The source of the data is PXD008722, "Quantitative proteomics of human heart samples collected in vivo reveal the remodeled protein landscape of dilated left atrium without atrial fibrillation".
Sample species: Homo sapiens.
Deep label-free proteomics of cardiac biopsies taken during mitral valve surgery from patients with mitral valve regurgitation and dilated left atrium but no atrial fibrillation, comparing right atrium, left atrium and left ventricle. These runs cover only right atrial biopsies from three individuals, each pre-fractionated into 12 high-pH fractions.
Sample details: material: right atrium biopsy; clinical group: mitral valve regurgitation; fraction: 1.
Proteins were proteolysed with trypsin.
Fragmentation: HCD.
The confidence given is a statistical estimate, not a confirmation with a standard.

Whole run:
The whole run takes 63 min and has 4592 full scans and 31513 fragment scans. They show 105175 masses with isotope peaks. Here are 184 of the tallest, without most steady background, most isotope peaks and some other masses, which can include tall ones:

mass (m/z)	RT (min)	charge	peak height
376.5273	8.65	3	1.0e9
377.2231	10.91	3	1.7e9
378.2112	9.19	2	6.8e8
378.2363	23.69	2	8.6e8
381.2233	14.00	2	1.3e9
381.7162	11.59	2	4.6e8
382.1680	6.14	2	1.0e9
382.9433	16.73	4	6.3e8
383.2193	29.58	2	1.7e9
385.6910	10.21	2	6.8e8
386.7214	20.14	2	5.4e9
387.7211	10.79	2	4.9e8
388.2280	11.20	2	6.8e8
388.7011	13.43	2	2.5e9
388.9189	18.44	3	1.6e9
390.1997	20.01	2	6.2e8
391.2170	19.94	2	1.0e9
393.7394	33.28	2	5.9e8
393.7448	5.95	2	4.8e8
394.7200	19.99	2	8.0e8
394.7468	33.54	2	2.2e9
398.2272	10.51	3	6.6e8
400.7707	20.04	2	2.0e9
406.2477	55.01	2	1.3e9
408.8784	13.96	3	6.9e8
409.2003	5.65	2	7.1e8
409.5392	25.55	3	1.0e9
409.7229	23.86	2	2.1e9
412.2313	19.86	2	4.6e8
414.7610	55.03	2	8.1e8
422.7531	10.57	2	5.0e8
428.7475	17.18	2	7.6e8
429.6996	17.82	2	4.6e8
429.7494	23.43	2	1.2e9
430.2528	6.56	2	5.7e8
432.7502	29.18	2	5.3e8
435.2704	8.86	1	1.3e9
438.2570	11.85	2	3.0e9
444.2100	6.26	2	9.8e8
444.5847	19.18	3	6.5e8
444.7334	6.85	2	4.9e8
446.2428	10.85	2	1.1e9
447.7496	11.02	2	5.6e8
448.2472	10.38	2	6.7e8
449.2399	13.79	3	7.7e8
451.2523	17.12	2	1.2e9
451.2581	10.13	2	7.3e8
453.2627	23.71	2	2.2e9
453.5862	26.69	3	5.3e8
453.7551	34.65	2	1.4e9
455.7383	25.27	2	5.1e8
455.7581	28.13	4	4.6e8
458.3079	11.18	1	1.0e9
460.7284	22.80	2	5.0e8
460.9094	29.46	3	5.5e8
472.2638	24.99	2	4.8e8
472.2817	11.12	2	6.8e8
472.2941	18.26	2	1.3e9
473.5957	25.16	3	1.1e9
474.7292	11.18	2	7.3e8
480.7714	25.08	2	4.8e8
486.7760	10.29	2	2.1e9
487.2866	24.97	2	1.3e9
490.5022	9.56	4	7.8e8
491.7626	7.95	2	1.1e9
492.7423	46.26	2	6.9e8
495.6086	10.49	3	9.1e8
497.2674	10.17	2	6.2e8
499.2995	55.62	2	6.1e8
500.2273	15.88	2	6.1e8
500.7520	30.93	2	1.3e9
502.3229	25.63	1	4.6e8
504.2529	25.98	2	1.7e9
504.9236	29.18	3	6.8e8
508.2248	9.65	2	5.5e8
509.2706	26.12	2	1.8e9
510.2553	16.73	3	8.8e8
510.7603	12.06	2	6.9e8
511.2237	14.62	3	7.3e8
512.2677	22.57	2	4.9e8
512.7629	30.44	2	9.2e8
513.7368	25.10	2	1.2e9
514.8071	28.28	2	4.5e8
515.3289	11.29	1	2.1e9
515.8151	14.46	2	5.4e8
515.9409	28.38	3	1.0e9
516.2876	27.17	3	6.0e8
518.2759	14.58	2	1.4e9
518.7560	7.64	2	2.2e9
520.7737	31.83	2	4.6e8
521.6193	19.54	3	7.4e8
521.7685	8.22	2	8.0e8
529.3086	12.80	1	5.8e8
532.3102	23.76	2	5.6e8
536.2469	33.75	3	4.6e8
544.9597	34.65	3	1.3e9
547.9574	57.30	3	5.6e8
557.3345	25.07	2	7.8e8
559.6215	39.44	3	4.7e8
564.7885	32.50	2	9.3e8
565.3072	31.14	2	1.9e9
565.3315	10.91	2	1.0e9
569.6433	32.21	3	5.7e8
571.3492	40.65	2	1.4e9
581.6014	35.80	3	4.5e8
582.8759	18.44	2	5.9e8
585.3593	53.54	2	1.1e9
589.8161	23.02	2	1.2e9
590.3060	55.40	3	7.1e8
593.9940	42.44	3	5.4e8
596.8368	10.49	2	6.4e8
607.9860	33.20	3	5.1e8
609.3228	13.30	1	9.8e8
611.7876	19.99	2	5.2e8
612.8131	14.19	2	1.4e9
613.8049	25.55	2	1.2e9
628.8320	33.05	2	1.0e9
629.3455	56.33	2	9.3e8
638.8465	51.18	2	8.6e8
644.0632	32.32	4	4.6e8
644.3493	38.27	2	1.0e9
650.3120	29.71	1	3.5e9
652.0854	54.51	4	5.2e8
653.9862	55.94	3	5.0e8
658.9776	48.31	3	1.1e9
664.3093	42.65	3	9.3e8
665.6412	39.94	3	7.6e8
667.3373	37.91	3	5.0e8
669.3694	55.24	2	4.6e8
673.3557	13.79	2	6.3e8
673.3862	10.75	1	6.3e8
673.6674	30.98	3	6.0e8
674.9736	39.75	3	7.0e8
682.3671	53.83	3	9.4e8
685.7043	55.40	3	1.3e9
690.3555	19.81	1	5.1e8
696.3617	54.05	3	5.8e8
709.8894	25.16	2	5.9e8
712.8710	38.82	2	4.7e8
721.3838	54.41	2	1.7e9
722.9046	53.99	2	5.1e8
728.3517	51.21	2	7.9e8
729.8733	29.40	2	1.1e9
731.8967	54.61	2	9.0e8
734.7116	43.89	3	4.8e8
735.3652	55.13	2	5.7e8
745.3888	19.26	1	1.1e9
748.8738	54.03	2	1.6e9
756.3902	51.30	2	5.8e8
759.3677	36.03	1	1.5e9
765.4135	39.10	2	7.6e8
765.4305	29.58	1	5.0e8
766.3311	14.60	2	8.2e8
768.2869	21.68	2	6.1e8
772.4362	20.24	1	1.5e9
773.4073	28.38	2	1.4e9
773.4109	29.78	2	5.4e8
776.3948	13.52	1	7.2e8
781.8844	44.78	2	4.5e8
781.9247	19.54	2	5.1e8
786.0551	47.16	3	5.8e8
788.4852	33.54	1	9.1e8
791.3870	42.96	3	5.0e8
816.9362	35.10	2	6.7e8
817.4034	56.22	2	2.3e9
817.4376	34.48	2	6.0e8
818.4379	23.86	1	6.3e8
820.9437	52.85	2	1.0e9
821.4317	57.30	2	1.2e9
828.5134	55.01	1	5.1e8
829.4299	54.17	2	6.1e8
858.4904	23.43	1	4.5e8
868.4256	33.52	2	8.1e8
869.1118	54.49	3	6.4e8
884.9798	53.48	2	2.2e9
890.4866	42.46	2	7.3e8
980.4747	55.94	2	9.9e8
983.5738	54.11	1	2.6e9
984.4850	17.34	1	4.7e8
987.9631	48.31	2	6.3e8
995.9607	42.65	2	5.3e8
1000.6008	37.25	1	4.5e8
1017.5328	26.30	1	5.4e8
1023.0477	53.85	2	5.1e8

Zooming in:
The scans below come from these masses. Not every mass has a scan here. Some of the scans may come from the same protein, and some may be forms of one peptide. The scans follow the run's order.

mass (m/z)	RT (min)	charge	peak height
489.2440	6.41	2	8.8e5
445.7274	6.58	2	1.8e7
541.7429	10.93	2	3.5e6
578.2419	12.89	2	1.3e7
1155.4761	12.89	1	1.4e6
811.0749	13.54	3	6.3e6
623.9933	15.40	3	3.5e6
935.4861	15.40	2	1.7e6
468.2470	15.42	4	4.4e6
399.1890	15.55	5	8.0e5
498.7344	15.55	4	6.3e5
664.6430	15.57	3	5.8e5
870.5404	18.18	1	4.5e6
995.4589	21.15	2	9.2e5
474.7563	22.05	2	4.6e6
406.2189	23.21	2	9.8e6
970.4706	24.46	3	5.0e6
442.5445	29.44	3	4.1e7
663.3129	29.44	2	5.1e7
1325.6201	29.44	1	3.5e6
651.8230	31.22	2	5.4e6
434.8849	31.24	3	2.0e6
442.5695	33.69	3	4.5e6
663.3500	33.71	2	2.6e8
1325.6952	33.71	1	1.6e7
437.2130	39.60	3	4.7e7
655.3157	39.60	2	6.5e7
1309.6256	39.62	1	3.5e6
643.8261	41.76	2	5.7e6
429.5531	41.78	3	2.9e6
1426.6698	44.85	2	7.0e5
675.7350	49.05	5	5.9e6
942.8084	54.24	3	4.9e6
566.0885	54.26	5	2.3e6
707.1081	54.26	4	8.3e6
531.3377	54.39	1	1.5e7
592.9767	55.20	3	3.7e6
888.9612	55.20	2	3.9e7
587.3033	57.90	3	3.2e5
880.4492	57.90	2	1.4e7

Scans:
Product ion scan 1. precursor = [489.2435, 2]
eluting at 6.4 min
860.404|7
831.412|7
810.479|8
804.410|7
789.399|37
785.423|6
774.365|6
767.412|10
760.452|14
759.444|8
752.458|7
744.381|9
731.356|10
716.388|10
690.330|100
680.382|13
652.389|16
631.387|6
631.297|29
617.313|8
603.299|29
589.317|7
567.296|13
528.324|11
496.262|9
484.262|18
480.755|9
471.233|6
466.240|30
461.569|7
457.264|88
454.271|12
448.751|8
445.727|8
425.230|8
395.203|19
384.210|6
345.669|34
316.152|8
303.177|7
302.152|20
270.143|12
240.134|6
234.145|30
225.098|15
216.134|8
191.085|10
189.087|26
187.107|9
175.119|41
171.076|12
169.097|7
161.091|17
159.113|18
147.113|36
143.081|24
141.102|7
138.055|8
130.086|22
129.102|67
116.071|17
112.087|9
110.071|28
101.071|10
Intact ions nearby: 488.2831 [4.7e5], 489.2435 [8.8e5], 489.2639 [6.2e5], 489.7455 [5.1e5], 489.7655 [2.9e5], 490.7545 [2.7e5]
Fragment ions: 101.07 = imm. Q | 110.07 = imm. H | 112.09 = imm. R-17 | 161.09 = a2 | 171.08 = b2-18 | 175.12 = y1 | 189.09 = b2 | 270.14 = b3-18 | 302.15 = y4^2 | 303.18 = y2 | 345.67 = y5^2 | 395.20 = y6^2 | 445.73 = y7^2 | 466.24 = y3 | 603.30 = y4 | 690.33 = y5 | 789.40 = y6
Candidate sequences:
#1 STVSHYQR (99%)
Protein: Myomesin-1 (MYOM1, P52179)

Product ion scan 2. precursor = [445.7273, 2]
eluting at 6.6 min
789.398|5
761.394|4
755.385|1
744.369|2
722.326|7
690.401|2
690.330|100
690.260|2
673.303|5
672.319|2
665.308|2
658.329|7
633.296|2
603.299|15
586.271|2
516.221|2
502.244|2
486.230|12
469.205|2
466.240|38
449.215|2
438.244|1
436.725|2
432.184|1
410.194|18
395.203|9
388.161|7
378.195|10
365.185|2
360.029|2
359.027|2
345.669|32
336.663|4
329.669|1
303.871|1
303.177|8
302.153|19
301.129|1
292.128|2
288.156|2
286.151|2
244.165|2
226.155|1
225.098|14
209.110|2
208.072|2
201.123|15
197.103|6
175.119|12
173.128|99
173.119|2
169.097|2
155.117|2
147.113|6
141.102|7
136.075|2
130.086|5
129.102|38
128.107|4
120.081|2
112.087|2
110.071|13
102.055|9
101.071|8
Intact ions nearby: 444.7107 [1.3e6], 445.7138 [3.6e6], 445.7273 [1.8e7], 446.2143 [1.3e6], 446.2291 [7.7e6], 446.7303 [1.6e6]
Compared with scan 1, the neutral mass is about 87.03 Da lighter. Recurring here: that scan's y2, y3, y4, y4^2, y5, y5^2, y6 and y6^2.
Fragment ions: 101.07 = imm. Q | 110.07 = imm. H | 112.09 = imm. R-17 | 136.08 = imm. Y | 173.13 = a2 | 175.12 = y1 | 197.10 = int. SH-28 | 201.12 = b2 | 225.10 = int. SH | 286.15 = y2-17 | 288.16 = b3 | 292.13 = int. YQ | 301.13 = int. HY | 302.15 = y4^2 | 303.18 = y2 | 336.66 = y5-18^2 | 345.67 = y5^2 | 388.16 = int. SHY | 395.20 = y6^2 | 436.73 = precursor-18^2 | 449.22 = y3-17 | 466.24 = y3 | 516.22 = int. SHYQ | 586.27 = y4-17 | 603.30 = y4 | 672.32 = y5-18 | 673.30 = y5-17 | 690.33 = y5 | 789.40 = y6
Candidate sequences:
#1 TVSHYQR (99%)
Protein: Myomesin-1 (MYOM1, P52179)

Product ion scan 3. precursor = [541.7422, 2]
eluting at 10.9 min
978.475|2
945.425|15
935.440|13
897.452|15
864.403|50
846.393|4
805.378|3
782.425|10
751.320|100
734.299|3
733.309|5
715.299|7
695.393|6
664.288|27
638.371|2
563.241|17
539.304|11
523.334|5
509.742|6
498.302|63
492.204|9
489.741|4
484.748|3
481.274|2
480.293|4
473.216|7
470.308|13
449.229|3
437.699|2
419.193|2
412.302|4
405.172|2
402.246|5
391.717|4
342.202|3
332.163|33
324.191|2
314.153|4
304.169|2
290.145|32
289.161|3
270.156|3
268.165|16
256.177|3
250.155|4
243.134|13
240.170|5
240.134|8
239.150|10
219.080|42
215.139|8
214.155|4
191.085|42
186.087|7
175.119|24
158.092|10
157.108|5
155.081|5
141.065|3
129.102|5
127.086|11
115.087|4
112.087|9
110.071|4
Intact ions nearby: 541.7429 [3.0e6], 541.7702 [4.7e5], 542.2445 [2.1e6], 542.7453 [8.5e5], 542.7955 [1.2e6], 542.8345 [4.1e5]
Fragment ions: 112.09 = imm. R-17 | 155.08 = b2-64 | 157.11 = y1-18 | 158.09 = y1-17 | 175.12 = y1 | 191.09 = a2 | 219.08 = b2 | 268.17 = b3-64 | 290.15 = y2 | 304.17 = a3 | 314.15 = b3-18 | 332.16 = b3 | 405.17 = y3 | 419.19 = b4 | 492.20 = y4 | 509.74 = precursor-64^2 | 563.24 = y5 | 664.29 = y6 | 733.31 = y7-18 | 734.30 = y7-17 | 751.32 = y7 | 846.39 = y8-18 | 864.40 = y8 | 935.44 = y9
Candidate sequences:
#1 M[Oxidation]ALSTASDDR (99%)
Protein: Glypican-1 (GPC1, P35052)

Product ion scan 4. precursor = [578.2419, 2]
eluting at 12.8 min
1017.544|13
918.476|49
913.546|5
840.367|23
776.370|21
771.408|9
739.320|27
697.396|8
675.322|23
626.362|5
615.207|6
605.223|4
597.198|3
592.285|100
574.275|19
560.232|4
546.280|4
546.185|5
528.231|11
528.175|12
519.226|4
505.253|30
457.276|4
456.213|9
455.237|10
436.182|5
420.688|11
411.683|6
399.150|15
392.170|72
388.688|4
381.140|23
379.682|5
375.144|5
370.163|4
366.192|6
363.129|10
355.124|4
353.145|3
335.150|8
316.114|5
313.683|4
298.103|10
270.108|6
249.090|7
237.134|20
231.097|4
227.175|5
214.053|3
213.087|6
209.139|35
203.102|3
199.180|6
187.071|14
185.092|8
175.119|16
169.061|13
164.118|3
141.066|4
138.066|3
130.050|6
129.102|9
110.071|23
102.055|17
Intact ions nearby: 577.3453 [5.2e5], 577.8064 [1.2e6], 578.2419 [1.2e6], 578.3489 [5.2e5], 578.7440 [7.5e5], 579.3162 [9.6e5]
Fragment ions: 102.06 = a1 | 169.06 = b2-18 | 175.12 = y1 | 187.07 = b2 | 203.10 = int. ET-28 | 213.09 = int. ET-18 | 231.10 = int. ET | 249.09 = int. TM[Oxidation] | 298.10 = b3-18 | 316.11 = b3 | 335.15 = y2 | 370.16 = y6^2 | 375.14 = y3-17 | 388.69 = y7-64^2 | 392.17 = y3 | 399.15 = b4-18 | 411.68 = y7-18^2 | 420.69 = y7^2 | 505.25 = y4 | 546.19 = b5-18 | 574.28 = y5-18 | 592.29 = y5 | 675.32 = y6-64 | 739.32 = y6 | 776.37 = y7-64 | 840.37 = y7
Candidate sequences:
#1 EGETM[Oxidation]SLGC[Carbamidomethyl]R (99%)
Protein: Myomesin-1 (MYOM1, P52179)

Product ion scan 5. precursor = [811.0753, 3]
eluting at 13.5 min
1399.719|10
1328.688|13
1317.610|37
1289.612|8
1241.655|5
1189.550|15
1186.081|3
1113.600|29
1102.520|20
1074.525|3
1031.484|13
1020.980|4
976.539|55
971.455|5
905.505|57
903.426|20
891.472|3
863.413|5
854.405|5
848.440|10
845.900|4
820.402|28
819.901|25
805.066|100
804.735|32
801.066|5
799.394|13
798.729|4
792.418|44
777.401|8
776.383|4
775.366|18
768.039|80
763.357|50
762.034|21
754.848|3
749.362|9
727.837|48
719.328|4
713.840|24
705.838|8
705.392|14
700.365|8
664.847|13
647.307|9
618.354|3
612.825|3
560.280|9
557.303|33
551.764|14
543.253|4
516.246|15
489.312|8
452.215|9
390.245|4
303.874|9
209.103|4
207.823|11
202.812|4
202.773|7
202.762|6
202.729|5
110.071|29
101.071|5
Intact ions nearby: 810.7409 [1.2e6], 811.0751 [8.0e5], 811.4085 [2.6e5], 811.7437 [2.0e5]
Fragment ions: 101.07 = imm. Q | 110.07 = imm. H | 209.10 = int. HA | 390.25 = y3 | 452.22 = b9^2 | 489.31 = y4 | 516.25 = b10^2 | 543.25 = b6-17 | 551.76 = b11^2 | 557.30 = y10^2 | 560.28 = b6 | 618.35 = y5 | 647.31 = b7 | 664.85 = y12^2 | 700.37 = y13^2 | 705.39 = y6 | 719.33 = b14-17^2 | 727.84 = b14^2 | 754.85 = b15-17^2 | 763.36 = b15^2 | 775.37 = b8 | 792.42 = y7 | 804.74 = precursor-18^3 | 805.07 = precursor-17^3 | 819.90 = b16^2 | 820.40 = b16^2 iso1 | 854.41 = b17-18^2 | 863.41 = b17^2 | 903.43 = b9 | 905.51 = y8 | 971.46 = b19^2 | 976.54 = y9 | 1020.98 = b20^2 | 1031.48 = b10 | 1074.53 = a11 | 1102.52 = b11 | 1113.60 = y10 | 1189.55 = b12 | 1241.66 = y11 | 1289.61 = a13 | 1317.61 = b13 | 1328.69 = y12 | 1399.72 = y13
Candidate sequences:
#1 RASASSSQQQASQHALSSEVSRK isolated at M+1 (99%)
Protein: Myomesin-1 (MYOM1, P52179)

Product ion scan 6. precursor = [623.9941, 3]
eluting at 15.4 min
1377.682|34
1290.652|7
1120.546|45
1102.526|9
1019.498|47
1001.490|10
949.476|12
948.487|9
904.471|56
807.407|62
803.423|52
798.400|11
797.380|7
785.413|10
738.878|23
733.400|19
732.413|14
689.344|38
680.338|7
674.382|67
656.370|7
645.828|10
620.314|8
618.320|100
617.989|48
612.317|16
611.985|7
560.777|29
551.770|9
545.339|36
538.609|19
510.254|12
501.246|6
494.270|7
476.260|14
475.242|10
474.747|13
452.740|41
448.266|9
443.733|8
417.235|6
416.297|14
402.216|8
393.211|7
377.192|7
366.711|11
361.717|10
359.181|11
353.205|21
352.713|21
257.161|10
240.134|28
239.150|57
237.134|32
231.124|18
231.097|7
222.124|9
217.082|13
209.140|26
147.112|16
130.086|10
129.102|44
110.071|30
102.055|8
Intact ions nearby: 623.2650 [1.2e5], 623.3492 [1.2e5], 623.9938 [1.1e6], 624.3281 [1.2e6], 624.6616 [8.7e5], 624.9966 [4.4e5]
Fragment ions: 102.06 = imm. E | 110.07 = imm. H | 129.10 = y1-18 | 130.09 = y1-17 | 147.11 = y1 | 209.14 = int. HV-28 | 217.08 = int. TD | 231.10 = int. TE | 237.13 = int. HV | 239.15 = b2-18 | 240.13 = b2-17 | 257.16 = b2 | 366.71 = b7-18^2 | 377.19 = b3-17 | 393.21 = y6-18^2 | 402.22 = y6^2 | 416.30 = y3 | 417.24 = b8-18^2 | 443.73 = y7-18^2 | 452.74 = y7^2 | 474.75 = b9-18^2 | 475.24 = b9-17^2 | 476.26 = b4-17 | 501.25 = y8-18^2 | 510.25 = y8^2 | 538.61 = y14^3 | 545.34 = y4 | 551.77 = y9-18^2 | 560.78 = y9^2 | 617.99 = precursor-18^3 | 618.32 = precursor-17^3 | 620.31 = b6-17 | 645.83 = y11^2 | 656.37 = y5-18 | 674.38 = y5 | 680.34 = y12-18^2 | 689.34 = y12^2 | 732.41 = b7-18 | 733.40 = b7-17 | 738.88 = y13^2 | 785.41 = y6-18 | 797.38 = b14-17^2 | 798.40 = y14-18^2 | 803.42 = y6 | 807.41 = y14^2 | 904.47 = y7 | 948.49 = b9-18 | 949.48 = b9-17 | 1001.49 = y8-18 | 1019.50 = y8 | 1102.53 = y9-18 | 1120.55 = y9 | 1290.65 = y11 | 1377.68 = y12
Candidate sequences:
#1 QKHVSGITDTEEERIK (99%)
Protein: Myomesin-1 (MYOM1, P52179)

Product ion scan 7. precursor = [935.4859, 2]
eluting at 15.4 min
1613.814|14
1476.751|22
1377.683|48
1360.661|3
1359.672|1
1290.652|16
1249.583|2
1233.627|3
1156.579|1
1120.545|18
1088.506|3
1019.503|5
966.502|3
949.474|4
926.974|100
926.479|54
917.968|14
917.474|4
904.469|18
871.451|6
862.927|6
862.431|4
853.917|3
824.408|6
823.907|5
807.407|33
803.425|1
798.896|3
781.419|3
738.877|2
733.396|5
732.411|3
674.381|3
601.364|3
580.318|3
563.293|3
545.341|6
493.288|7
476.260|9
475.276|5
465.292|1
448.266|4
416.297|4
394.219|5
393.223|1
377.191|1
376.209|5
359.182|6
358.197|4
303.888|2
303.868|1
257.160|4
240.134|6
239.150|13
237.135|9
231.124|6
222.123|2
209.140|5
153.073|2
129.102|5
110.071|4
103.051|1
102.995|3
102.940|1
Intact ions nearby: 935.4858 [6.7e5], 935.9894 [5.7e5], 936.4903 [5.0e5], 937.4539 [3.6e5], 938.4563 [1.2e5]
The same neutral mass as scan 6, in a different charge state and at about the same time. The peaks in common include that scan's y6, y7, y8, y9, y11, y12, y13^2 and y14^2.
Fragment ions: 110.07 = imm. H | 129.10 = y1-18 | 209.14 = int. HV-28 | 237.14 = int. HV | 239.15 = b2-18 | 240.13 = b2-17 | 257.16 = b2 | 376.21 = b3-18 | 377.19 = b3-17 | 394.22 = b3 | 416.30 = y3 | 465.29 = a4 | 475.28 = b4-18 | 476.26 = b4-17 | 493.29 = b4 | 545.34 = y4 | 563.29 = b5-17 | 580.32 = b5 | 674.38 = y5 | 732.41 = b7-18 | 733.40 = b7-17 | 738.88 = y13^2 | 798.90 = y14-17^2 | 803.43 = y6 | 807.41 = y14^2 | 853.92 = b15-17^2 | 862.43 = b15^2 | 862.93 = b15^2 iso1 | 871.45 = y15^2 | 904.47 = y7 | 926.48 = precursor-18^2 | 926.97 = precursor-17^2 | 949.47 = b9-17 | 966.50 = b9 | 1019.50 = y8 | 1120.55 = y9 | 1233.63 = y10 | 1290.65 = y11 | 1359.67 = y12-18 | 1360.66 = y12-17 | 1377.68 = y12 | 1476.75 = y13 | 1613.81 = y14
Candidate sequences:
#1 QKHVSGITDTEEERIK (99%)
Protein: Myomesin-1 (MYOM1, P52179)

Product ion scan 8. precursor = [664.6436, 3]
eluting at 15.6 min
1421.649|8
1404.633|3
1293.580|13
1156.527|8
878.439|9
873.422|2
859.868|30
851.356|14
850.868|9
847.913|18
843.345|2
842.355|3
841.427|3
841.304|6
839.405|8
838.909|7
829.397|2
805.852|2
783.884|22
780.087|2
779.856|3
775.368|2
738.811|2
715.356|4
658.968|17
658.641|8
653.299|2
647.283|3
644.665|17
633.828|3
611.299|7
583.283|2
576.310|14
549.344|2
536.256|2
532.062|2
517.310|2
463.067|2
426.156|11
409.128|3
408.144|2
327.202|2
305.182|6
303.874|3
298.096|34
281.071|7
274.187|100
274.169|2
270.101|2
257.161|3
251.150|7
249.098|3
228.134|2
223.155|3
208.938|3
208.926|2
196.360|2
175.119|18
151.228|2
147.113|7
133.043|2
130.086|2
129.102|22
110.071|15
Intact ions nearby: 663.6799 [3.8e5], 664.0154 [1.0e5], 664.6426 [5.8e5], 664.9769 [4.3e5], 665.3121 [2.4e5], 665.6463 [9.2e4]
Fragment ions: 110.07 = imm. H | 133.04 = a1 | 175.12 = y1 | 257.16 = y2-17 | 270.10 = a2 | 274.19 = y2 | 298.10 = b2 | 408.14 = b3-18 | 409.13 = b3-17 | 426.16 = b3 | 517.31 = y4 | 576.31 = y9^2 | 611.30 = y14^3 | 633.83 = y10^2 | 658.64 = precursor-18^3 | 658.97 = precursor-17^3 | 715.36 = y11^2 | 775.37 = y12-17^2 | 783.88 = y12^2 | 838.91 = y13-18^2 | 839.41 = y13-17^2 | 841.30 = b6 | 847.91 = y13^2 | 850.87 = b13-18^2 | 851.36 = b13-17^2 | 859.87 = b13^2
Candidate sequences:
#1 C[Carbamidomethyl]HQHYDLSYRN[Deamidated]KDVR (95%)
Protein: Myomesin-1 (MYOM1, P52179)

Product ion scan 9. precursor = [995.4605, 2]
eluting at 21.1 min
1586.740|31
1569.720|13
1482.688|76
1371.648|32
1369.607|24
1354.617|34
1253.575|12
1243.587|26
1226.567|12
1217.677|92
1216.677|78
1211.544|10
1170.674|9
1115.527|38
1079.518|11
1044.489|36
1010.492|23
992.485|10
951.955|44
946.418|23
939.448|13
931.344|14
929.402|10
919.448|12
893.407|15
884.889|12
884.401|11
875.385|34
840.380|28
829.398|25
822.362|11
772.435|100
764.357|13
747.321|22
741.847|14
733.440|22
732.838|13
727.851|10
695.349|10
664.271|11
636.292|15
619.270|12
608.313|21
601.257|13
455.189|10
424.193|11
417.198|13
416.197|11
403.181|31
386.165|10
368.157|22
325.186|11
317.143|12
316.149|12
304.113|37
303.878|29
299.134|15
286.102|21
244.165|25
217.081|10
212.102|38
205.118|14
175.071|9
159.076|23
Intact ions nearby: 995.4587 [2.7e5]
Fragment ions: 159.08 = b2 | 175.07 = int. SS | 205.12 = y2 | 212.10 = b3-18 | 217.08 = int. SE | 286.10 = int. SSE-18 | 299.13 = b4-18 | 304.11 = int. SSE | 316.15 = y3-18 | 317.14 = b4 | 386.17 = b5-18 | 403.18 = y4-18 | 417.20 = int. LSSE | 424.19 = int. ASQH | 601.26 = b7-18 | 619.27 = b7 | 732.84 = b15-18^2 | 741.85 = b15^2 | 747.32 = b8 | 829.40 = y8 | 875.39 = b9 | 884.40 = b18-18^2 | 884.89 = b18-17^2 | 893.41 = b18^2 | 929.40 = b10-17 | 939.45 = y9-18 | 946.42 = b10 | 1044.49 = y10 | 1115.53 = y11 | 1226.57 = y12-17 | 1243.59 = y12 | 1354.62 = y13-17 | 1369.61 = b14 | 1371.65 = y13 | 1482.69 = b15 | 1569.72 = b16 | 1586.74 = y15
Candidate sequences:
#1 ASASSSQQQASQHALSSEVS (99%)
Protein: Myomesin-1 (MYOM1, P52179)

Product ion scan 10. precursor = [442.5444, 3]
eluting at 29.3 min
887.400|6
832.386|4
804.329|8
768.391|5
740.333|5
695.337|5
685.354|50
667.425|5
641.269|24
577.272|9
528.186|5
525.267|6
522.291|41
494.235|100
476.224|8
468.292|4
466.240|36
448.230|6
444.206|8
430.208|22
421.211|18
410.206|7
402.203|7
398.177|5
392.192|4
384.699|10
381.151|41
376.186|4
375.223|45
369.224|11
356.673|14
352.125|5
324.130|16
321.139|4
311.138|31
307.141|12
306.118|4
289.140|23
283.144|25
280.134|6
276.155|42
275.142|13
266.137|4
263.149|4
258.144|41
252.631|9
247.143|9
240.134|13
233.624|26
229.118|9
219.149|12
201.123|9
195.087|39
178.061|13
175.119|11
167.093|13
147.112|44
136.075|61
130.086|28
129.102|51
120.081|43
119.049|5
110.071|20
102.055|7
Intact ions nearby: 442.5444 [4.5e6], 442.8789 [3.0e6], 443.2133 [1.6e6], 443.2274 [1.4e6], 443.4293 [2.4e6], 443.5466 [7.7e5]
Fragment ions: 102.06 = imm. E | 110.07 = imm. H | 120.08 = imm. F | 129.10 = y1-18 | 130.09 = y1-17 | 136.08 = imm. Y | 147.11 = y1 | 167.09 = a2 | 195.09 = b2 | 201.12 = int. VE-28 | 219.15 = int. FV-28 | 229.12 = int. VE | 247.14 = int. FV | 258.14 = y2-18 | 276.16 = y2 | 283.14 = int. YF-28 | 306.12 = b3-18 | 311.14 = int. YF | 321.14 = b6^2 | 324.13 = b3 | 375.22 = y3 | 376.19 = int. FVE | 381.15 = b4 | 410.21 = int. YFV | 421.21 = precursor-64^3 | 466.24 = a5 | 476.22 = b5-18 | 494.24 = b5 | 522.29 = y4 | 577.27 = b6-64 | 641.27 = b6 | 685.35 = y5 | 740.33 = b7-64 | 768.39 = y6-64 | 804.33 = b7 | 832.39 = y6 | 887.40 = b8-64
Candidate sequences:
#1 GHEGIM[Oxidation]YFVEK (99%)
Protein: Myomesin-1 (MYOM1, P52179)

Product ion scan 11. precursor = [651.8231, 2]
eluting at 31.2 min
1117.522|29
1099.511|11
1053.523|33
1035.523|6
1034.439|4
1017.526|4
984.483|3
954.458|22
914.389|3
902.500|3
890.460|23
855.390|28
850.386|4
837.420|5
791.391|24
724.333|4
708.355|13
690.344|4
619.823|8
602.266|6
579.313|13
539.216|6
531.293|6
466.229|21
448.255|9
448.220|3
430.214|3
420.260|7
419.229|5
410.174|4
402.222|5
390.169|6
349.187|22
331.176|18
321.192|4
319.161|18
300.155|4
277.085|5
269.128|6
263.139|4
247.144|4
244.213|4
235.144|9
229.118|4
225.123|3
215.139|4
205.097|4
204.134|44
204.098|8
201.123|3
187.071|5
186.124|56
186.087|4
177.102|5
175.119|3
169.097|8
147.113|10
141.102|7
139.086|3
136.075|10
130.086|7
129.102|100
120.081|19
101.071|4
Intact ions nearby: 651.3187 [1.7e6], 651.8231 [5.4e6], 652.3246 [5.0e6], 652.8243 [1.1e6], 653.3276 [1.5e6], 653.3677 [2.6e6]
Fragment ions: 120.08 = imm. F | 129.10 = y1-18 | 130.09 = y1-17 | 136.08 = imm. Y | 147.11 = y1 | 169.10 = b2-17 | 186.12 = b2 | 204.13 = y2 | 235.14 = int. YV-28 | 263.14 = int. YV | 277.09 = int. M[Oxidation]E | 319.16 = y3 | 321.19 = a3 | 331.18 = b3-18 | 349.19 = b3 | 390.17 = int. M[Oxidation]EL | 410.17 = int. YVM[Oxidation] | 420.26 = a4 | 448.22 = y4-18 | 448.26 = b4 | 466.23 = y4 | 531.29 = b5-64 | 539.22 = int. YVM[Oxidation]E | 579.31 = y5 | 619.82 = precursor-64^2 | 690.34 = y6-18 | 708.36 = y6 | 724.33 = b6 | 791.39 = y7-64 | 837.42 = b7 | 855.39 = y7 | 890.46 = y8-64 | 954.46 = y8 | 984.48 = b8 | 1053.52 = y9-64 | 1099.51 = b9 | 1117.52 = y9
Candidate sequences:
#1 GKYVM[Oxidation]ELFDGK (99%)
Protein: Myomesin-1 (MYOM1, P52179)

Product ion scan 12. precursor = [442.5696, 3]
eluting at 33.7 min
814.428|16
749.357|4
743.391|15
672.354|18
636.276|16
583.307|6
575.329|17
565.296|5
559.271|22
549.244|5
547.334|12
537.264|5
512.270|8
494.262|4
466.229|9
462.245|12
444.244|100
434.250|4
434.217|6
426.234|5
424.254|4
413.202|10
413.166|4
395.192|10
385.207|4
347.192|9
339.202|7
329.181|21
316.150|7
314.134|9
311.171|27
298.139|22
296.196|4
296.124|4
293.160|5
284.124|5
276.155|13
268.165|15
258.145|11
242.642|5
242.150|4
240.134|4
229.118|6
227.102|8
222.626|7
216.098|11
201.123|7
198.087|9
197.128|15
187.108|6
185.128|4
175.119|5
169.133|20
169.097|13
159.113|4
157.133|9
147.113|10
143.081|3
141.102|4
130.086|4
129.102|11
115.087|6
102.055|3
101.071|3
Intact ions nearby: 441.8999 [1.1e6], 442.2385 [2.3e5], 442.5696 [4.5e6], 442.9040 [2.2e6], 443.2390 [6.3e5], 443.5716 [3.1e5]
Fragment ions: 102.06 = imm. E | 115.09 = int. AA-28 | 129.10 = y1-18 | 130.09 = y1-17 | 143.08 = int. AA | 147.11 = y1 | 157.13 = int. AL-28 | 159.11 = a2 | 169.10 = b2-18 | 169.13 = int. PV-28 | 185.13 = int. AL | 187.11 = b2 | 197.13 = int. PV | 201.12 = int. LD-28 | 222.63 = y4^2 | 227.10 = int. EP | 229.12 = int. LD | 242.15 = int. VAA | 258.15 = y2-18 | 268.17 = int. PVA | 276.16 = y2 | 284.12 = int. DPA | 296.12 = int. SEP-18 | 298.14 = b3-18 | 314.13 = int. SEP | 316.15 = b3 | 329.18 = y3-18 | 339.20 = int. PVAA | 347.19 = y3 | 385.21 = a4 | 395.19 = b4-18 | 413.17 = int. DPAE | 413.20 = b4 | 426.23 = y4-18 | 444.24 = y4 | 494.26 = b5-18 | 512.27 = b5 | 559.27 = y5 | 565.30 = b6-18 | 583.31 = b6 | 672.35 = y6 | 743.39 = y7 | 814.43 = y8
Candidate sequences:
#1 VSEPVAALDPAEK (99%)
Protein: Myomesin-1 (MYOM1, P52179)
Looks chimeric with: RFSALLSDC[Carbamidomethyl]VR/3 at m/z 441.90, with 175.12 = y1 | 434.22 = y3 | 462.25 = b4 | 549.24 = y4 | 575.33 = b5 | 636.28 = y5 | 749.36 = y6

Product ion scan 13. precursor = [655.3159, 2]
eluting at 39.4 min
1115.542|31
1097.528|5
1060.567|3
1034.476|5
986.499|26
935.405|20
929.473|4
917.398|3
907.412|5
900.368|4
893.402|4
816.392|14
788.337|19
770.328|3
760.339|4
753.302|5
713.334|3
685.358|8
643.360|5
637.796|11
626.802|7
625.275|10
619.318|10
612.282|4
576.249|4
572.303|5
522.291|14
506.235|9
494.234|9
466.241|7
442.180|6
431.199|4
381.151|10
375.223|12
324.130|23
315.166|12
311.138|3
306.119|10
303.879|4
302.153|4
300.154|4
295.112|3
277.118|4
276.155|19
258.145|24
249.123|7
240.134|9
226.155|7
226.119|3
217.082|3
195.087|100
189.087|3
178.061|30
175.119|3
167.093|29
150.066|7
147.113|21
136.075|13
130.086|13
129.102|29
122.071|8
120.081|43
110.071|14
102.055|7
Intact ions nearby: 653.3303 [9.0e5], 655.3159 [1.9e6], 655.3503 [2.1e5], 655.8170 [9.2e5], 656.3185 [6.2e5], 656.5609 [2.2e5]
Relative to scan 10, the neutral mass is about 15.99 Da lighter. Shared peaks include scan 10's b3, b4, b5, y1, y2, y3, y4 and y5. Moved by the same mass: scan 10's b6 to 625.28, b7 to 788.34, y6 to 816.39.
Fragment ions: 102.06 = imm. E | 110.07 = imm. H | 120.08 = imm. F | 129.10 = y1-18 | 130.09 = y1-17 | 136.08 = imm. Y | 147.11 = y1 | 167.09 = a2 | 195.09 = b2 | 258.15 = y2-18 | 276.16 = y2 | 295.11 = int. MY | 300.15 = int. EGI | 302.15 = int. GIM | 306.12 = b3-18 | 311.14 = int. YF | 324.13 = b3 | 375.22 = y3 | 381.15 = b4 | 442.18 = int. MYF | 466.24 = a5 | 494.23 = b5 | 522.29 = y4 | 625.28 = b6 | 626.80 = y10^2 | 685.36 = y5 | 760.34 = a7 | 770.33 = b7-18 | 788.34 = b7 | 816.39 = y6 | 907.41 = a8 | 917.40 = b8-18 | 929.47 = y7 | 935.41 = b8 | 986.50 = y8 | 1034.48 = b9 | 1097.53 = y9-18 | 1115.54 = y9
Candidate sequences:
#1 GHEGIMYFVEK (99%)
Protein: Myomesin-1 (MYOM1, P52179)

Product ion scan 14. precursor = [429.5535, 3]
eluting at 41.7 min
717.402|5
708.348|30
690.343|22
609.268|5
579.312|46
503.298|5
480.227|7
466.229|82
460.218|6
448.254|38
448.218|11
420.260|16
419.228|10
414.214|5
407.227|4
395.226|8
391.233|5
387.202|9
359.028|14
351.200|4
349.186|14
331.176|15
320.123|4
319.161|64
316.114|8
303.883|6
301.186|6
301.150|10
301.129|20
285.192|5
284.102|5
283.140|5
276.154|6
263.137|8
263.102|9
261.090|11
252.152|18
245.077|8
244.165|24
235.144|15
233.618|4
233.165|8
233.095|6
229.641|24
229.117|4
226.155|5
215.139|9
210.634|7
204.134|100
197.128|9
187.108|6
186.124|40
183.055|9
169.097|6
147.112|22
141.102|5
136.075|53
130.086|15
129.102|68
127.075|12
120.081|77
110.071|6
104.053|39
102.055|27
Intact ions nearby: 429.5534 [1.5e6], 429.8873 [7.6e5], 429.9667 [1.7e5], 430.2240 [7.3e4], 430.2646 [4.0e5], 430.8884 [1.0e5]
Against scan 11, the neutral mass is about 15.99 Da lighter. Recurring here: scan 11's b2, b3, b4, y1, y2, y3, y4 and y5.
Fragment ions: 102.06 = imm. E | 104.05 = imm. M | 120.08 = imm. F | 129.10 = y1-18 | 130.09 = y1-17 | 136.08 = imm. Y | 147.11 = y1 | 169.10 = b2-17 | 186.12 = b2 | 187.11 = y2-17 | 204.13 = y2 | 233.10 = int. ME-28 | 233.62 = y4^2 | 235.14 = int. YV-28 | 261.09 = int. ME | 263.10 = int. FD | 263.14 = int. YV | 301.15 = y3-18 | 319.16 = y3 | 320.12 = int. FDG | 331.18 = b3-18 | 349.19 = b3 | 391.23 = int. KYV | 420.26 = a4 | 448.22 = y4-18 | 448.25 = b4 | 466.23 = y4 | 579.31 = y5 | 690.34 = y6-18
Candidate sequences:
#1 GKYVMELFDGK (99%)
Protein: Myomesin-1 (MYOM1, P52179)

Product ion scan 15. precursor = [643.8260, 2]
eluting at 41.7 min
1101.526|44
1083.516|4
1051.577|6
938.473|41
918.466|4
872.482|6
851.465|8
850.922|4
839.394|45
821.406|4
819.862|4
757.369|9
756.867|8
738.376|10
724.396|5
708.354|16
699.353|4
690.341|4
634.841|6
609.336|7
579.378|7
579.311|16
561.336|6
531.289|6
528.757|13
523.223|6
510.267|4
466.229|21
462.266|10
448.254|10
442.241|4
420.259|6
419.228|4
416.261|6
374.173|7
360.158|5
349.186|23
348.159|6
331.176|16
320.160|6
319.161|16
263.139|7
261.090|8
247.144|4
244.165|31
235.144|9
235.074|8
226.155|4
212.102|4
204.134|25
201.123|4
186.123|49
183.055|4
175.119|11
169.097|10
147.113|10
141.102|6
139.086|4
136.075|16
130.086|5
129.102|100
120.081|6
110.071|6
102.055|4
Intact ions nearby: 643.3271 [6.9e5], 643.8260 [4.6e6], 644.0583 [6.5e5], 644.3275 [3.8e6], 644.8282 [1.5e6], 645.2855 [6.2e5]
Same neutral mass as scan 14, in a different charge state and at about the same time. Recurring here: that scan's b2, b3, b4, y1, y2, y3, y4 and y5.
Fragment ions: 102.06 = imm. E | 120.08 = imm. F | 129.10 = y1-18 | 130.09 = y1-17 | 136.08 = imm. Y | 147.11 = y1 | 169.10 = b2-17 | 186.12 = b2 | 204.13 = y2 | 235.14 = int. YV-28 | 261.09 = int. ME | 263.14 = int. YV | 319.16 = y3 | 331.18 = b3-18 | 349.19 = b3 | 360.16 = int. VME | 374.17 = int. MEL | 420.26 = a4 | 448.25 = b4 | 466.23 = y4 | 523.22 = int. YVME | 579.31 = y5 | 708.35 = y6 | 839.39 = y7 | 1083.52 = b9 | 1101.53 = y9
Candidate sequences:
#1 GKYVMELFDGK (99%)
Protein: Myomesin-1 (MYOM1, P52179)

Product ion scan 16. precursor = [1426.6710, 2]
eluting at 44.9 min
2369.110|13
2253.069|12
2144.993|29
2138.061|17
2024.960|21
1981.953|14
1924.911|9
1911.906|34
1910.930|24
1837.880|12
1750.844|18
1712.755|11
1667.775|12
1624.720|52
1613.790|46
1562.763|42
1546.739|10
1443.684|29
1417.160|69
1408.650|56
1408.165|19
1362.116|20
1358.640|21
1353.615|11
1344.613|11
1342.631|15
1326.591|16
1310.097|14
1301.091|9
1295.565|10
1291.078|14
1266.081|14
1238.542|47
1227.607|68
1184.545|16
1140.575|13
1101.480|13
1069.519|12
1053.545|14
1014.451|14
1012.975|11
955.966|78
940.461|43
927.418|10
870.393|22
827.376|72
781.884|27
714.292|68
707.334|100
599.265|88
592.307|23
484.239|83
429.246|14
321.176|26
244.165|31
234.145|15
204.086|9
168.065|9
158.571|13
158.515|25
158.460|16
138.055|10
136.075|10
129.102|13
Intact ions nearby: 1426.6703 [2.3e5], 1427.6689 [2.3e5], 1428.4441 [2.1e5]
Fragment ions: 129.10 = y1-18 | 136.08 = imm. Y | 234.15 = y2 | 321.18 = y3 | 429.25 = b5 | 484.24 = y4 | 592.31 = b6 | 599.27 = y5 | 707.33 = b7 | 714.29 = y6 | 827.38 = y7 | 870.39 = b8 | 927.42 = b9 | 940.46 = y8 | 1012.98 = b20^2 | 1014.45 = b10 | 1053.55 = y9 | 1069.52 = b21^2 | 1101.48 = b11 | 1140.58 = y10 | 1184.55 = b23^2 | 1227.61 = y11 | 1238.54 = b12 | 1266.08 = b24^2 | 1291.08 = y24^2 | 1295.57 = b13 | 1301.09 = b25-17^2 | 1326.59 = y25^2 | 1342.63 = y12 | 1353.62 = y26-17^2 | 1362.12 = y26^2 | 1408.65 = b14 | 1417.16 = precursor-18^2 | 1443.68 = y13 | 1613.79 = y15 | 1624.72 = b16 | 1750.84 = y16 | 1837.88 = y17 | 1924.91 = y18 | 2024.96 = b20 | 2144.99 = y20 | 2253.07 = b22
Candidate sequences:
#1 KAASAYDYGSSHGLTDSSLLLDDYSSK isolated at M+1 (99%)
Protein: Myomesin-1 (MYOM1, P52179)

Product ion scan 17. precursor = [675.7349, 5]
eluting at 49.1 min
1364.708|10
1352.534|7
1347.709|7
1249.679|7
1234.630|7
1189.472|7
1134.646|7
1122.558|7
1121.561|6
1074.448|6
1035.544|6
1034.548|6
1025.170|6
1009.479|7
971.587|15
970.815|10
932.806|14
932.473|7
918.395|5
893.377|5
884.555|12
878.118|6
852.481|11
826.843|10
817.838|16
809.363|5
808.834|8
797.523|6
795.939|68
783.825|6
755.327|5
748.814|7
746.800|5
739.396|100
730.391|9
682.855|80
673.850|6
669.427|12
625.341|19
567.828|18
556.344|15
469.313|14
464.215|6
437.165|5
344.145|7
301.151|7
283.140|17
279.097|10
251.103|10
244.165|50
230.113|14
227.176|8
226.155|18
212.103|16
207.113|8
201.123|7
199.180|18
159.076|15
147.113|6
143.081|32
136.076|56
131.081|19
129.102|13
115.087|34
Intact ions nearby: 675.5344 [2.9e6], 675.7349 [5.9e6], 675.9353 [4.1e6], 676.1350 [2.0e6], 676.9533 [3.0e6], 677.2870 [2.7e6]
Fragment ions: 115.09 = a2 | 129.10 = y1-18 | 131.08 = int. AS-28 | 136.08 = imm. Y | 143.08 = b2 | 147.11 = y1 | 159.08 = int. AS | 199.18 = int. LL-28 | 201.12 = int. SL | 212.10 = b3-18 | 226.16 = y2-18 | 227.18 = int. LL | 230.11 = b3 | 244.17 = y2 | 251.10 = int. YS | 279.10 = int. YD | 283.14 = b4-18 | 301.15 = b4 | 344.15 = int. LDD | 437.17 = int. SAYD | 464.22 = b5 | 469.31 = y4 | 556.34 = y5 | 567.83 = y10^2 | 625.34 = y11^2 | 669.43 = y6 | 673.85 = y12-18^2 | 682.86 = y12^2 | 730.39 = y13-18^2 | 739.40 = y13^2 | 748.81 = b15^2 | 795.94 = y14^2 | 797.52 = y7 | 826.84 = b17-18^2 | 852.48 = y15^2 | 878.12 = y25^3 | 884.56 = y8 | 932.47 = y26^3 | 932.81 = y26^3 iso1 | 970.82 = y27^3 | 971.59 = y9 | 1025.17 = y28^3 | 1134.65 = y10 | 1249.68 = y11 | 1364.71 = y12
Candidate sequences:
#1 AASAYDYGSSHGLTDSSLLLDDYSSKLSPKPK isolated at M+1 (99%)
Protein: Myomesin-1 (MYOM1, P52179)

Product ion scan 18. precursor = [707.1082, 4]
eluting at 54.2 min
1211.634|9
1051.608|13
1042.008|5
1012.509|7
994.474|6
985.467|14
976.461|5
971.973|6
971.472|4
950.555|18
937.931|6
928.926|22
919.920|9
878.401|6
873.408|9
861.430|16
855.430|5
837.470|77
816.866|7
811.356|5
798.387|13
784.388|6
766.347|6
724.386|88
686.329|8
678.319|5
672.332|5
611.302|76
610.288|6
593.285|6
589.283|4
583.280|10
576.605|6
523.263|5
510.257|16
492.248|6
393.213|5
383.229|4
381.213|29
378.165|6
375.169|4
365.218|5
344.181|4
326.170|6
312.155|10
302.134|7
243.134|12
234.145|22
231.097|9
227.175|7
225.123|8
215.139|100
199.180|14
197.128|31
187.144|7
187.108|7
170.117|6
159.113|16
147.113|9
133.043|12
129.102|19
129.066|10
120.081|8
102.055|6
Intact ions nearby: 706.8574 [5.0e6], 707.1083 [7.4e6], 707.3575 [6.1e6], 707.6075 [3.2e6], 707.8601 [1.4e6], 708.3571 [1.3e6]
Fragment ions: 102.06 = a1 | 120.08 = imm. F | 129.10 = y1-18 | 133.04 = imm. C(cam) | 147.11 = y1 | 159.11 = int. SV-28 | 187.11 = int. SV | 199.18 = int. LL-28 | 215.14 = a2 | 225.12 = b2-18 | 227.18 = int. LL | 231.10 = int. TE | 234.15 = y2 | 243.13 = b2 | 302.13 = int. SVD | 312.16 = b3-18 | 326.17 = int. ITE-18 | 344.18 = int. ITE | 375.17 = int. IC[Carbamidomethyl]T | 378.17 = int. TEF | 381.21 = y3 | 492.25 = y4-18 | 510.26 = y4 | 611.30 = y5 | 724.39 = y6 | 798.39 = b14-18^2 | 837.47 = y7 | 861.43 = y22^3 | 878.40 = b15-18^2 | 928.93 = b16-18^2 | 937.93 = b16^2 | 950.56 = y8 | 985.47 = b17-18^2 | 994.47 = b17^2 | 1012.51 = y17^2 | 1042.01 = b18-18^2 | 1051.61 = y9 | 1211.63 = y10
Candidate sequences:
#1 EISVDEKHDFKDGIC[Carbamidomethyl]TLLITEFSK isolated at M+1 (99%)
Protein: Myomesin-1 (MYOM1, P52179)

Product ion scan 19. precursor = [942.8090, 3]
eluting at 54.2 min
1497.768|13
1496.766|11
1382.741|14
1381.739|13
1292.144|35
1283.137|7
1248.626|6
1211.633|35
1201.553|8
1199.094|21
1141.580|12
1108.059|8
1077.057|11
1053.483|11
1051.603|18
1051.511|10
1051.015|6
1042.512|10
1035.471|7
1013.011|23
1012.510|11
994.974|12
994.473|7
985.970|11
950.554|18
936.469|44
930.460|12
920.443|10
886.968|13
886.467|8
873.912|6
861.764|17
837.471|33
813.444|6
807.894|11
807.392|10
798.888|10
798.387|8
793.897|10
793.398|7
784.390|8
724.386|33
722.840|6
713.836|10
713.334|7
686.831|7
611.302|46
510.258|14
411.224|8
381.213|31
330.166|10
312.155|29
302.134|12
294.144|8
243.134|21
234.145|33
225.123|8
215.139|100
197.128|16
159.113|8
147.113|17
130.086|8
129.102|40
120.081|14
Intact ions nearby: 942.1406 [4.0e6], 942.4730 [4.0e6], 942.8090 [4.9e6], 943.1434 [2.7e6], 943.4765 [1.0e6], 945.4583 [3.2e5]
Fragment ions: 120.08 = imm. F | 129.10 = y1-18 | 130.09 = y1-17 | 147.11 = y1 | 215.14 = a2 | 225.12 = b2-18 | 234.15 = y2 | 243.13 = b2 | 302.13 = int. SVD | 312.16 = b3-18 | 330.17 = b3 | 381.21 = y3 | 411.22 = b4-18 | 510.26 = y4 | 611.30 = y5 | 713.33 = b12-18^2 | 713.84 = b12-18^2 iso1 | 724.39 = y6 | 798.39 = b14-18^2 | 798.89 = b14-18^2 iso1 | 807.39 = b14^2 | 807.89 = b14^2 iso1 | 837.47 = y7 | 886.47 = y15^2 | 886.97 = y15^2 iso1 | 920.44 = b8-18 | 936.47 = precursor-17^3 | 950.55 = y8 | 985.97 = b17-17^2 | 994.47 = b17^2 | 994.97 = b17^2 iso1 | 1012.51 = y17^2 | 1013.01 = y17^2 iso1 | 1035.47 = b9-18 | 1042.51 = b18-17^2 | 1051.02 = b18^2 | 1051.51 = b18^2 iso1 | 1051.60 = y9 | 1053.48 = b9 | 1211.63 = y10 | 1283.14 = y22-17^2 | 1381.74 = y12 | 1382.74 = y12 iso1 | 1496.77 = y13 | 1497.77 = y13 iso1
Candidate sequences:
#1 EISVDEKHDFKDGIC[Carbamidomethyl]TLLITEFSK isolated at M+2 (99%)
Protein: Myomesin-1 (MYOM1, P52179)

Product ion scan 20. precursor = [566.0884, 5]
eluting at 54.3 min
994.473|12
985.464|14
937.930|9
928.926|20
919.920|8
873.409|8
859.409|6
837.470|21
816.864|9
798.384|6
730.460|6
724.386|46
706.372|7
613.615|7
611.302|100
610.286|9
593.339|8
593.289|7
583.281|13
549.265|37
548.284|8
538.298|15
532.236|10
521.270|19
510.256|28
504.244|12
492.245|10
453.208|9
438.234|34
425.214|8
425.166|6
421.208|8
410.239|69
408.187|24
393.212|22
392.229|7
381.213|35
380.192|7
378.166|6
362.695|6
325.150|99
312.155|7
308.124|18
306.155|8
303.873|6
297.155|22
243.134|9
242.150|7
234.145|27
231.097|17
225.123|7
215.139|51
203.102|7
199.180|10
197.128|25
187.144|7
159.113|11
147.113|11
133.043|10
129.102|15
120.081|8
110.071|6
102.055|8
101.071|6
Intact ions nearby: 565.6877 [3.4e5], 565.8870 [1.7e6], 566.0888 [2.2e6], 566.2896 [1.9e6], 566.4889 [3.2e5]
Fragment ions: 102.06 = a1 | 110.07 = imm. H | 120.08 = imm. F | 129.10 = y1-18 | 133.04 = imm. C(cam) | 147.11 = y1 | 203.10 = int. TE-28 | 215.14 = a2 | 225.12 = b2-18 | 231.10 = int. TE | 234.15 = y2 | 243.13 = b2 | 306.16 = y5^2 | 312.16 = b3-18 | 362.70 = y6^2 | 378.17 = int. TEF | 381.21 = y3 | 492.25 = y4-18 | 510.26 = y4 | 593.29 = y5-18 | 611.30 = y5 | 706.37 = y6-18 | 724.39 = y6 | 798.38 = b14-18^2 | 837.47 = y7 | 928.93 = b16-18^2 | 937.93 = b16^2 | 985.46 = b17-18^2 | 994.47 = b17^2
Candidate sequences:
#1 EISVDEKHDFKDGIC[Carbamidomethyl]TLLITEFSK isolated at M+2 (90%)
Protein: Myomesin-1 (MYOM1, P52179)

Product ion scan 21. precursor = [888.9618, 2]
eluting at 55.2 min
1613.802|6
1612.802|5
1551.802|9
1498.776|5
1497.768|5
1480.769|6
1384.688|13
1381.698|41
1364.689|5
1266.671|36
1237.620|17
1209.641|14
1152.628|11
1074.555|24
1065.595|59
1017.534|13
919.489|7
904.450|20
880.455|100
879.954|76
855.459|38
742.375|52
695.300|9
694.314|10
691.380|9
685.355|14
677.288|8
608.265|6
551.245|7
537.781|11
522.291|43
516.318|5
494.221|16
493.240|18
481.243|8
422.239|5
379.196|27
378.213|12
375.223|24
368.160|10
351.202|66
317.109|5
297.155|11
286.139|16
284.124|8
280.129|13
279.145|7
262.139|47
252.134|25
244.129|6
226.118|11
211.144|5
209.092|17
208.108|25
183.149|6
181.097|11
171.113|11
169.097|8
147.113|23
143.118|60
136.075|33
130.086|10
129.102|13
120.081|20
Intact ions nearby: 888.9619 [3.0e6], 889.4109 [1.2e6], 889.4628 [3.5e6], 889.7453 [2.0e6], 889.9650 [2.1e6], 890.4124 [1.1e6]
Fragment ions: 120.08 = imm. F | 129.10 = y1-18 | 130.09 = y1-17 | 136.08 = imm. Y | 143.12 = int. AV-28 | 147.11 = y1 | 169.10 = int. PA | 171.11 = int. AV | 183.15 = int. PI-28 | 208.11 = b2-18 | 209.09 = b2-17 | 211.14 = int. PI | 226.12 = b2 | 244.13 = y2-18 | 262.14 = y2 | 279.15 = b3-18 | 280.13 = b3-17 | 286.14 = int. AVD | 297.16 = b3 | 317.11 = int. DGGS | 368.16 = int. GYF | 375.22 = y3 | 378.21 = b4-18 | 379.20 = b4-17 | 481.24 = int. LGYF | 493.24 = b5-18 | 494.22 = b5-17 | 522.29 = y4 | 551.25 = b6-17 | 608.27 = b7-17 | 685.36 = y5 | 691.38 = int. PILGYF | 694.31 = b8-18 | 695.30 = b8-17 | 742.38 = y6 | 855.46 = y7 | 879.95 = precursor-18^2 | 880.46 = precursor-17^2 | 904.45 = b10-18 | 1017.53 = b11-18 | 1065.60 = y9 | 1074.56 = b12-18 | 1152.63 = y10 | 1209.64 = y11 | 1237.62 = b13-18 | 1266.67 = y12 | 1381.70 = y13 | 1384.69 = b14-18 | 1480.77 = y14 | 1497.77 = b15-18 | 1498.78 = b15-18 iso1 | 1551.80 = y15 | 1612.80 = b16-18 | 1613.80 = b16-18 iso1
Candidate sequences:
#1 QPAVDGGSPILGYFIDK (99%)
Protein: Myomesin-1 (MYOM1, P52179)

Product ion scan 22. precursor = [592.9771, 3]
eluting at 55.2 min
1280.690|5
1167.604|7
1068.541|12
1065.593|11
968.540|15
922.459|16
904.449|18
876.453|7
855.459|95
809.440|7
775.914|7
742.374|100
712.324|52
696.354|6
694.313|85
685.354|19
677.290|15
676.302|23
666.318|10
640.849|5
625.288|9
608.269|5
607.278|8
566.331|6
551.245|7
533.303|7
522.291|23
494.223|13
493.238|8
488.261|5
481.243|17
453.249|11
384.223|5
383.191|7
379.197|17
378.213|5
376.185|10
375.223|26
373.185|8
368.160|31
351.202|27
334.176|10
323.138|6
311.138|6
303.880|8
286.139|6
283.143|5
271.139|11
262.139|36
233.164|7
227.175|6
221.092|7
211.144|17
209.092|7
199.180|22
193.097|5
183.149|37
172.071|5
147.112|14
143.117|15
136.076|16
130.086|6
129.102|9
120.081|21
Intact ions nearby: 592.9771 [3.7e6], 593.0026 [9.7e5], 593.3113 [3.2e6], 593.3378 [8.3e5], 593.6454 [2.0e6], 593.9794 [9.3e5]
The same neutral mass as scan 21, in a different charge state and at about the same time. The peaks in common include scan 21's y1, y2, y3, y4, y5, y6, y7 and y9.
Fragment ions: 120.08 = imm. F | 129.10 = y1-18 | 130.09 = y1-17 | 136.08 = imm. Y | 147.11 = y1 | 183.15 = int. PI-28 | 193.10 = int. GY-28 | 209.09 = b2-17 | 211.14 = int. PI | 221.09 = int. GY | 262.14 = y2 | 283.14 = int. YF-28 | 286.14 = int. AVD | 311.14 = int. YF | 334.18 = y5-18^2 | 368.16 = int. GYF | 375.22 = y3 | 376.19 = int. FID | 378.21 = b4-18 | 379.20 = b4-17 | 383.19 = int. PAVD | 481.24 = int. LGYF | 493.24 = b5-18 | 494.22 = b5-17 | 522.29 = y4 | 533.30 = y9^2 | 551.25 = b6-17 | 607.28 = b7-18 | 608.27 = b7-17 | 625.29 = b7 | 685.35 = y5 | 694.31 = b8-18 | 712.32 = b8 | 742.37 = y6 | 855.46 = y7 | 904.45 = b10-18 | 922.46 = b10 | 968.54 = y8 | 1065.59 = y9
Candidate sequences:
#1 QPAVDGGSPILGYFIDK (99%)
Protein: Myomesin-1 (MYOM1, P52179)
Looks chimeric with: LLGNVLVC[Carbamidomethyl]VLAHHFGK/3 at m/z 593.00, with 227.18 = b2 | 351.20 = y3 | 488.26 = y4 | 696.35 = y6 | 809.44 = y7 | 1068.54 = y9 | 1167.60 = y10 | 1280.69 = y11

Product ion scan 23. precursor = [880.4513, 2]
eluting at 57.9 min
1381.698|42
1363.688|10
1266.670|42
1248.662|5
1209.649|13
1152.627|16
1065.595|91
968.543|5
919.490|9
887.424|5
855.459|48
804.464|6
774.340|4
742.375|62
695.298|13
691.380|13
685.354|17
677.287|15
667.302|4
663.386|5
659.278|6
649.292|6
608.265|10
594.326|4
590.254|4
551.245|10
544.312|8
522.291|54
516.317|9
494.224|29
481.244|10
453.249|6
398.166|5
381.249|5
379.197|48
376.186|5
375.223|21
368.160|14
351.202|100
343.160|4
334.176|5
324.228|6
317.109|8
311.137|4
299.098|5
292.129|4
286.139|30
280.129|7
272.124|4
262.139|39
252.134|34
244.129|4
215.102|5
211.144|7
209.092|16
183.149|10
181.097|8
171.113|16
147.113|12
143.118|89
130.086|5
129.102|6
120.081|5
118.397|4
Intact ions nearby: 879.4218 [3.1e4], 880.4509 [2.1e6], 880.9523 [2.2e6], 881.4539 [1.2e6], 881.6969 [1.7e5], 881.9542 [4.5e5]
Against scan 21, this peptide measures about 17.02 Da lighter. Shared peaks include that scan's y5, y6, y7, y9, y10, y11, y12 and y13. Moved by the same mass: scan 21's b2 to 209.09, b3 to 280.13.
Fragment ions: 120.08 = imm. F | 129.10 = y1-18 | 130.09 = y1-17 | 143.12 = int. AV-28 | 147.11 = y1 | 171.11 = int. AV | 181.10 = a2 | 183.15 = int. PI-28 | 209.09 = b2 | 211.14 = int. PI | 215.10 = int. VD | 244.13 = y2-18 | 252.13 = a3 | 262.14 = y2 | 272.12 = int. VDG | 280.13 = b3 | 286.14 = int. AVD | 311.14 = int. YF | 317.11 = int. DGGS | 324.23 = int. PIL | 334.18 = int. LGY | 343.16 = int. AVDG | 351.20 = a4 | 368.16 = int. GYF | 375.22 = y3 | 376.19 = int. FID | 379.20 = b4 | 381.25 = int. PILG | 481.24 = int. LGYF | 494.22 = b5 | 522.29 = y4 | 544.31 = int. PILGY | 551.25 = b6 | 590.25 = b7-18 | 608.27 = b7 | 667.30 = a8 | 677.29 = b8-18 | 685.35 = y5 | 691.38 = int. PILGYF | 695.30 = b8 | 742.38 = y6 | 774.34 = b9-18 | 855.46 = y7 | 887.42 = b10-18 | 968.54 = y8 | 1065.60 = y9 | 1152.63 = y10 | 1209.65 = y11 | 1248.66 = y12-18 | 1266.67 = y12 | 1363.69 = y13-18 | 1381.70 = y13
Candidate sequences:
#1 [Gln->pyro-Glu]-QPAVDGGSPILGYFIDK (99%)
Protein: Myomesin-1 (MYOM1, P52179)

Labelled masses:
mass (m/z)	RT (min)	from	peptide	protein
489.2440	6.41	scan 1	STVSHYQR	MYOM1
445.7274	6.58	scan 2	TVSHYQR	MYOM1
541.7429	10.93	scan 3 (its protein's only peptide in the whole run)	M[Oxidation]ALSTASDDR	GPC1 (rests on one peptide)
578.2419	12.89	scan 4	EGETM[Oxidation]SLGC[Carbamidomethyl]R	MYOM1
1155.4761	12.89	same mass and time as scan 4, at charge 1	EGETM[Oxidation]SLGC[Carbamidomethyl]R	MYOM1
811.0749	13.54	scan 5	RASASSSQQQASQHALSSEVSRK isolated at M+1	MYOM1
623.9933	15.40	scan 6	QKHVSGITDTEEERIK	MYOM1
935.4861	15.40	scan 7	QKHVSGITDTEEERIK	MYOM1
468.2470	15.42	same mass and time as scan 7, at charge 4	QKHVSGITDTEEERIK	MYOM1
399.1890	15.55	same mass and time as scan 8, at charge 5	C[Carbamidomethyl]HQHYDLSYRN[Deamidated]KDVR	MYOM1
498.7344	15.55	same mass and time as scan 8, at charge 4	C[Carbamidomethyl]HQHYDLSYRN[Deamidated]KDVR	MYOM1
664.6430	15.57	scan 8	C[Carbamidomethyl]HQHYDLSYRN[Deamidated]KDVR	MYOM1
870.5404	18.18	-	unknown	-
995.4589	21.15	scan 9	ASASSSQQQASQHALSSEVS	MYOM1
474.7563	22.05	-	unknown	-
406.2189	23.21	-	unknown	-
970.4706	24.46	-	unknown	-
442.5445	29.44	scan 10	GHEGIM[Oxidation]YFVEK	MYOM1
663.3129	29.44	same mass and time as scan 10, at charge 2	GHEGIM[Oxidation]YFVEK	MYOM1
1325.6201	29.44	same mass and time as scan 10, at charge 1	GHEGIM[Oxidation]YFVEK	MYOM1
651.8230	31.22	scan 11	GKYVM[Oxidation]ELFDGK	MYOM1
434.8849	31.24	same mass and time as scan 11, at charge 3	GKYVM[Oxidation]ELFDGK	MYOM1
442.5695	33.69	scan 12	VSEPVAALDPAEK	MYOM1
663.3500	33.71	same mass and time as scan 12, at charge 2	VSEPVAALDPAEK	MYOM1
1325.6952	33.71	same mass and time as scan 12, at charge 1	VSEPVAALDPAEK	MYOM1
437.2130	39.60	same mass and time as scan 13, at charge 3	GHEGIMYFVEK	MYOM1
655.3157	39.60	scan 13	GHEGIMYFVEK	MYOM1
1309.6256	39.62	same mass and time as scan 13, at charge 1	GHEGIMYFVEK	MYOM1
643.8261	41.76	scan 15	GKYVMELFDGK	MYOM1
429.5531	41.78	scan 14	GKYVMELFDGK	MYOM1
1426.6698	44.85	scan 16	KAASAYDYGSSHGLTDSSLLLDDYSSK isolated at M+1	MYOM1
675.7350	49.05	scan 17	AASAYDYGSSHGLTDSSLLLDDYSSKLSPKPK isolated at M+1	MYOM1
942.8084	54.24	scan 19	EISVDEKHDFKDGIC[Carbamidomethyl]TLLITEFSK isolated at M+2	MYOM1
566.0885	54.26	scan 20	EISVDEKHDFKDGIC[Carbamidomethyl]TLLITEFSK isolated at M+2	MYOM1
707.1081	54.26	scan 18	EISVDEKHDFKDGIC[Carbamidomethyl]TLLITEFSK isolated at M+1	MYOM1
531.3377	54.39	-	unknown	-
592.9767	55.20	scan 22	QPAVDGGSPILGYFIDK	MYOM1
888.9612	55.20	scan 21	QPAVDGGSPILGYFIDK	MYOM1
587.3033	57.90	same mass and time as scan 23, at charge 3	[Gln->pyro-Glu]-QPAVDGGSPILGYFIDK	MYOM1
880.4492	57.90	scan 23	[Gln->pyro-Glu]-QPAVDGGSPILGYFIDK	MYOM1

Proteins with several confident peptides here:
- Scans 1, 2, 4, 5, 6, 7, 8, 9, 10, 11, 12, 13, 14, 15, 16, 17, 18, 19, 20, 21, 22 and 23: 14 peptides of Myomesin-1 (MYOM1, P52179). These scans cover residues 9-31, 63-117, 145-160, 418-427, 532-548, 598-610, 665-675, 1397-1420 and 1527-1537 of its 1685 residues.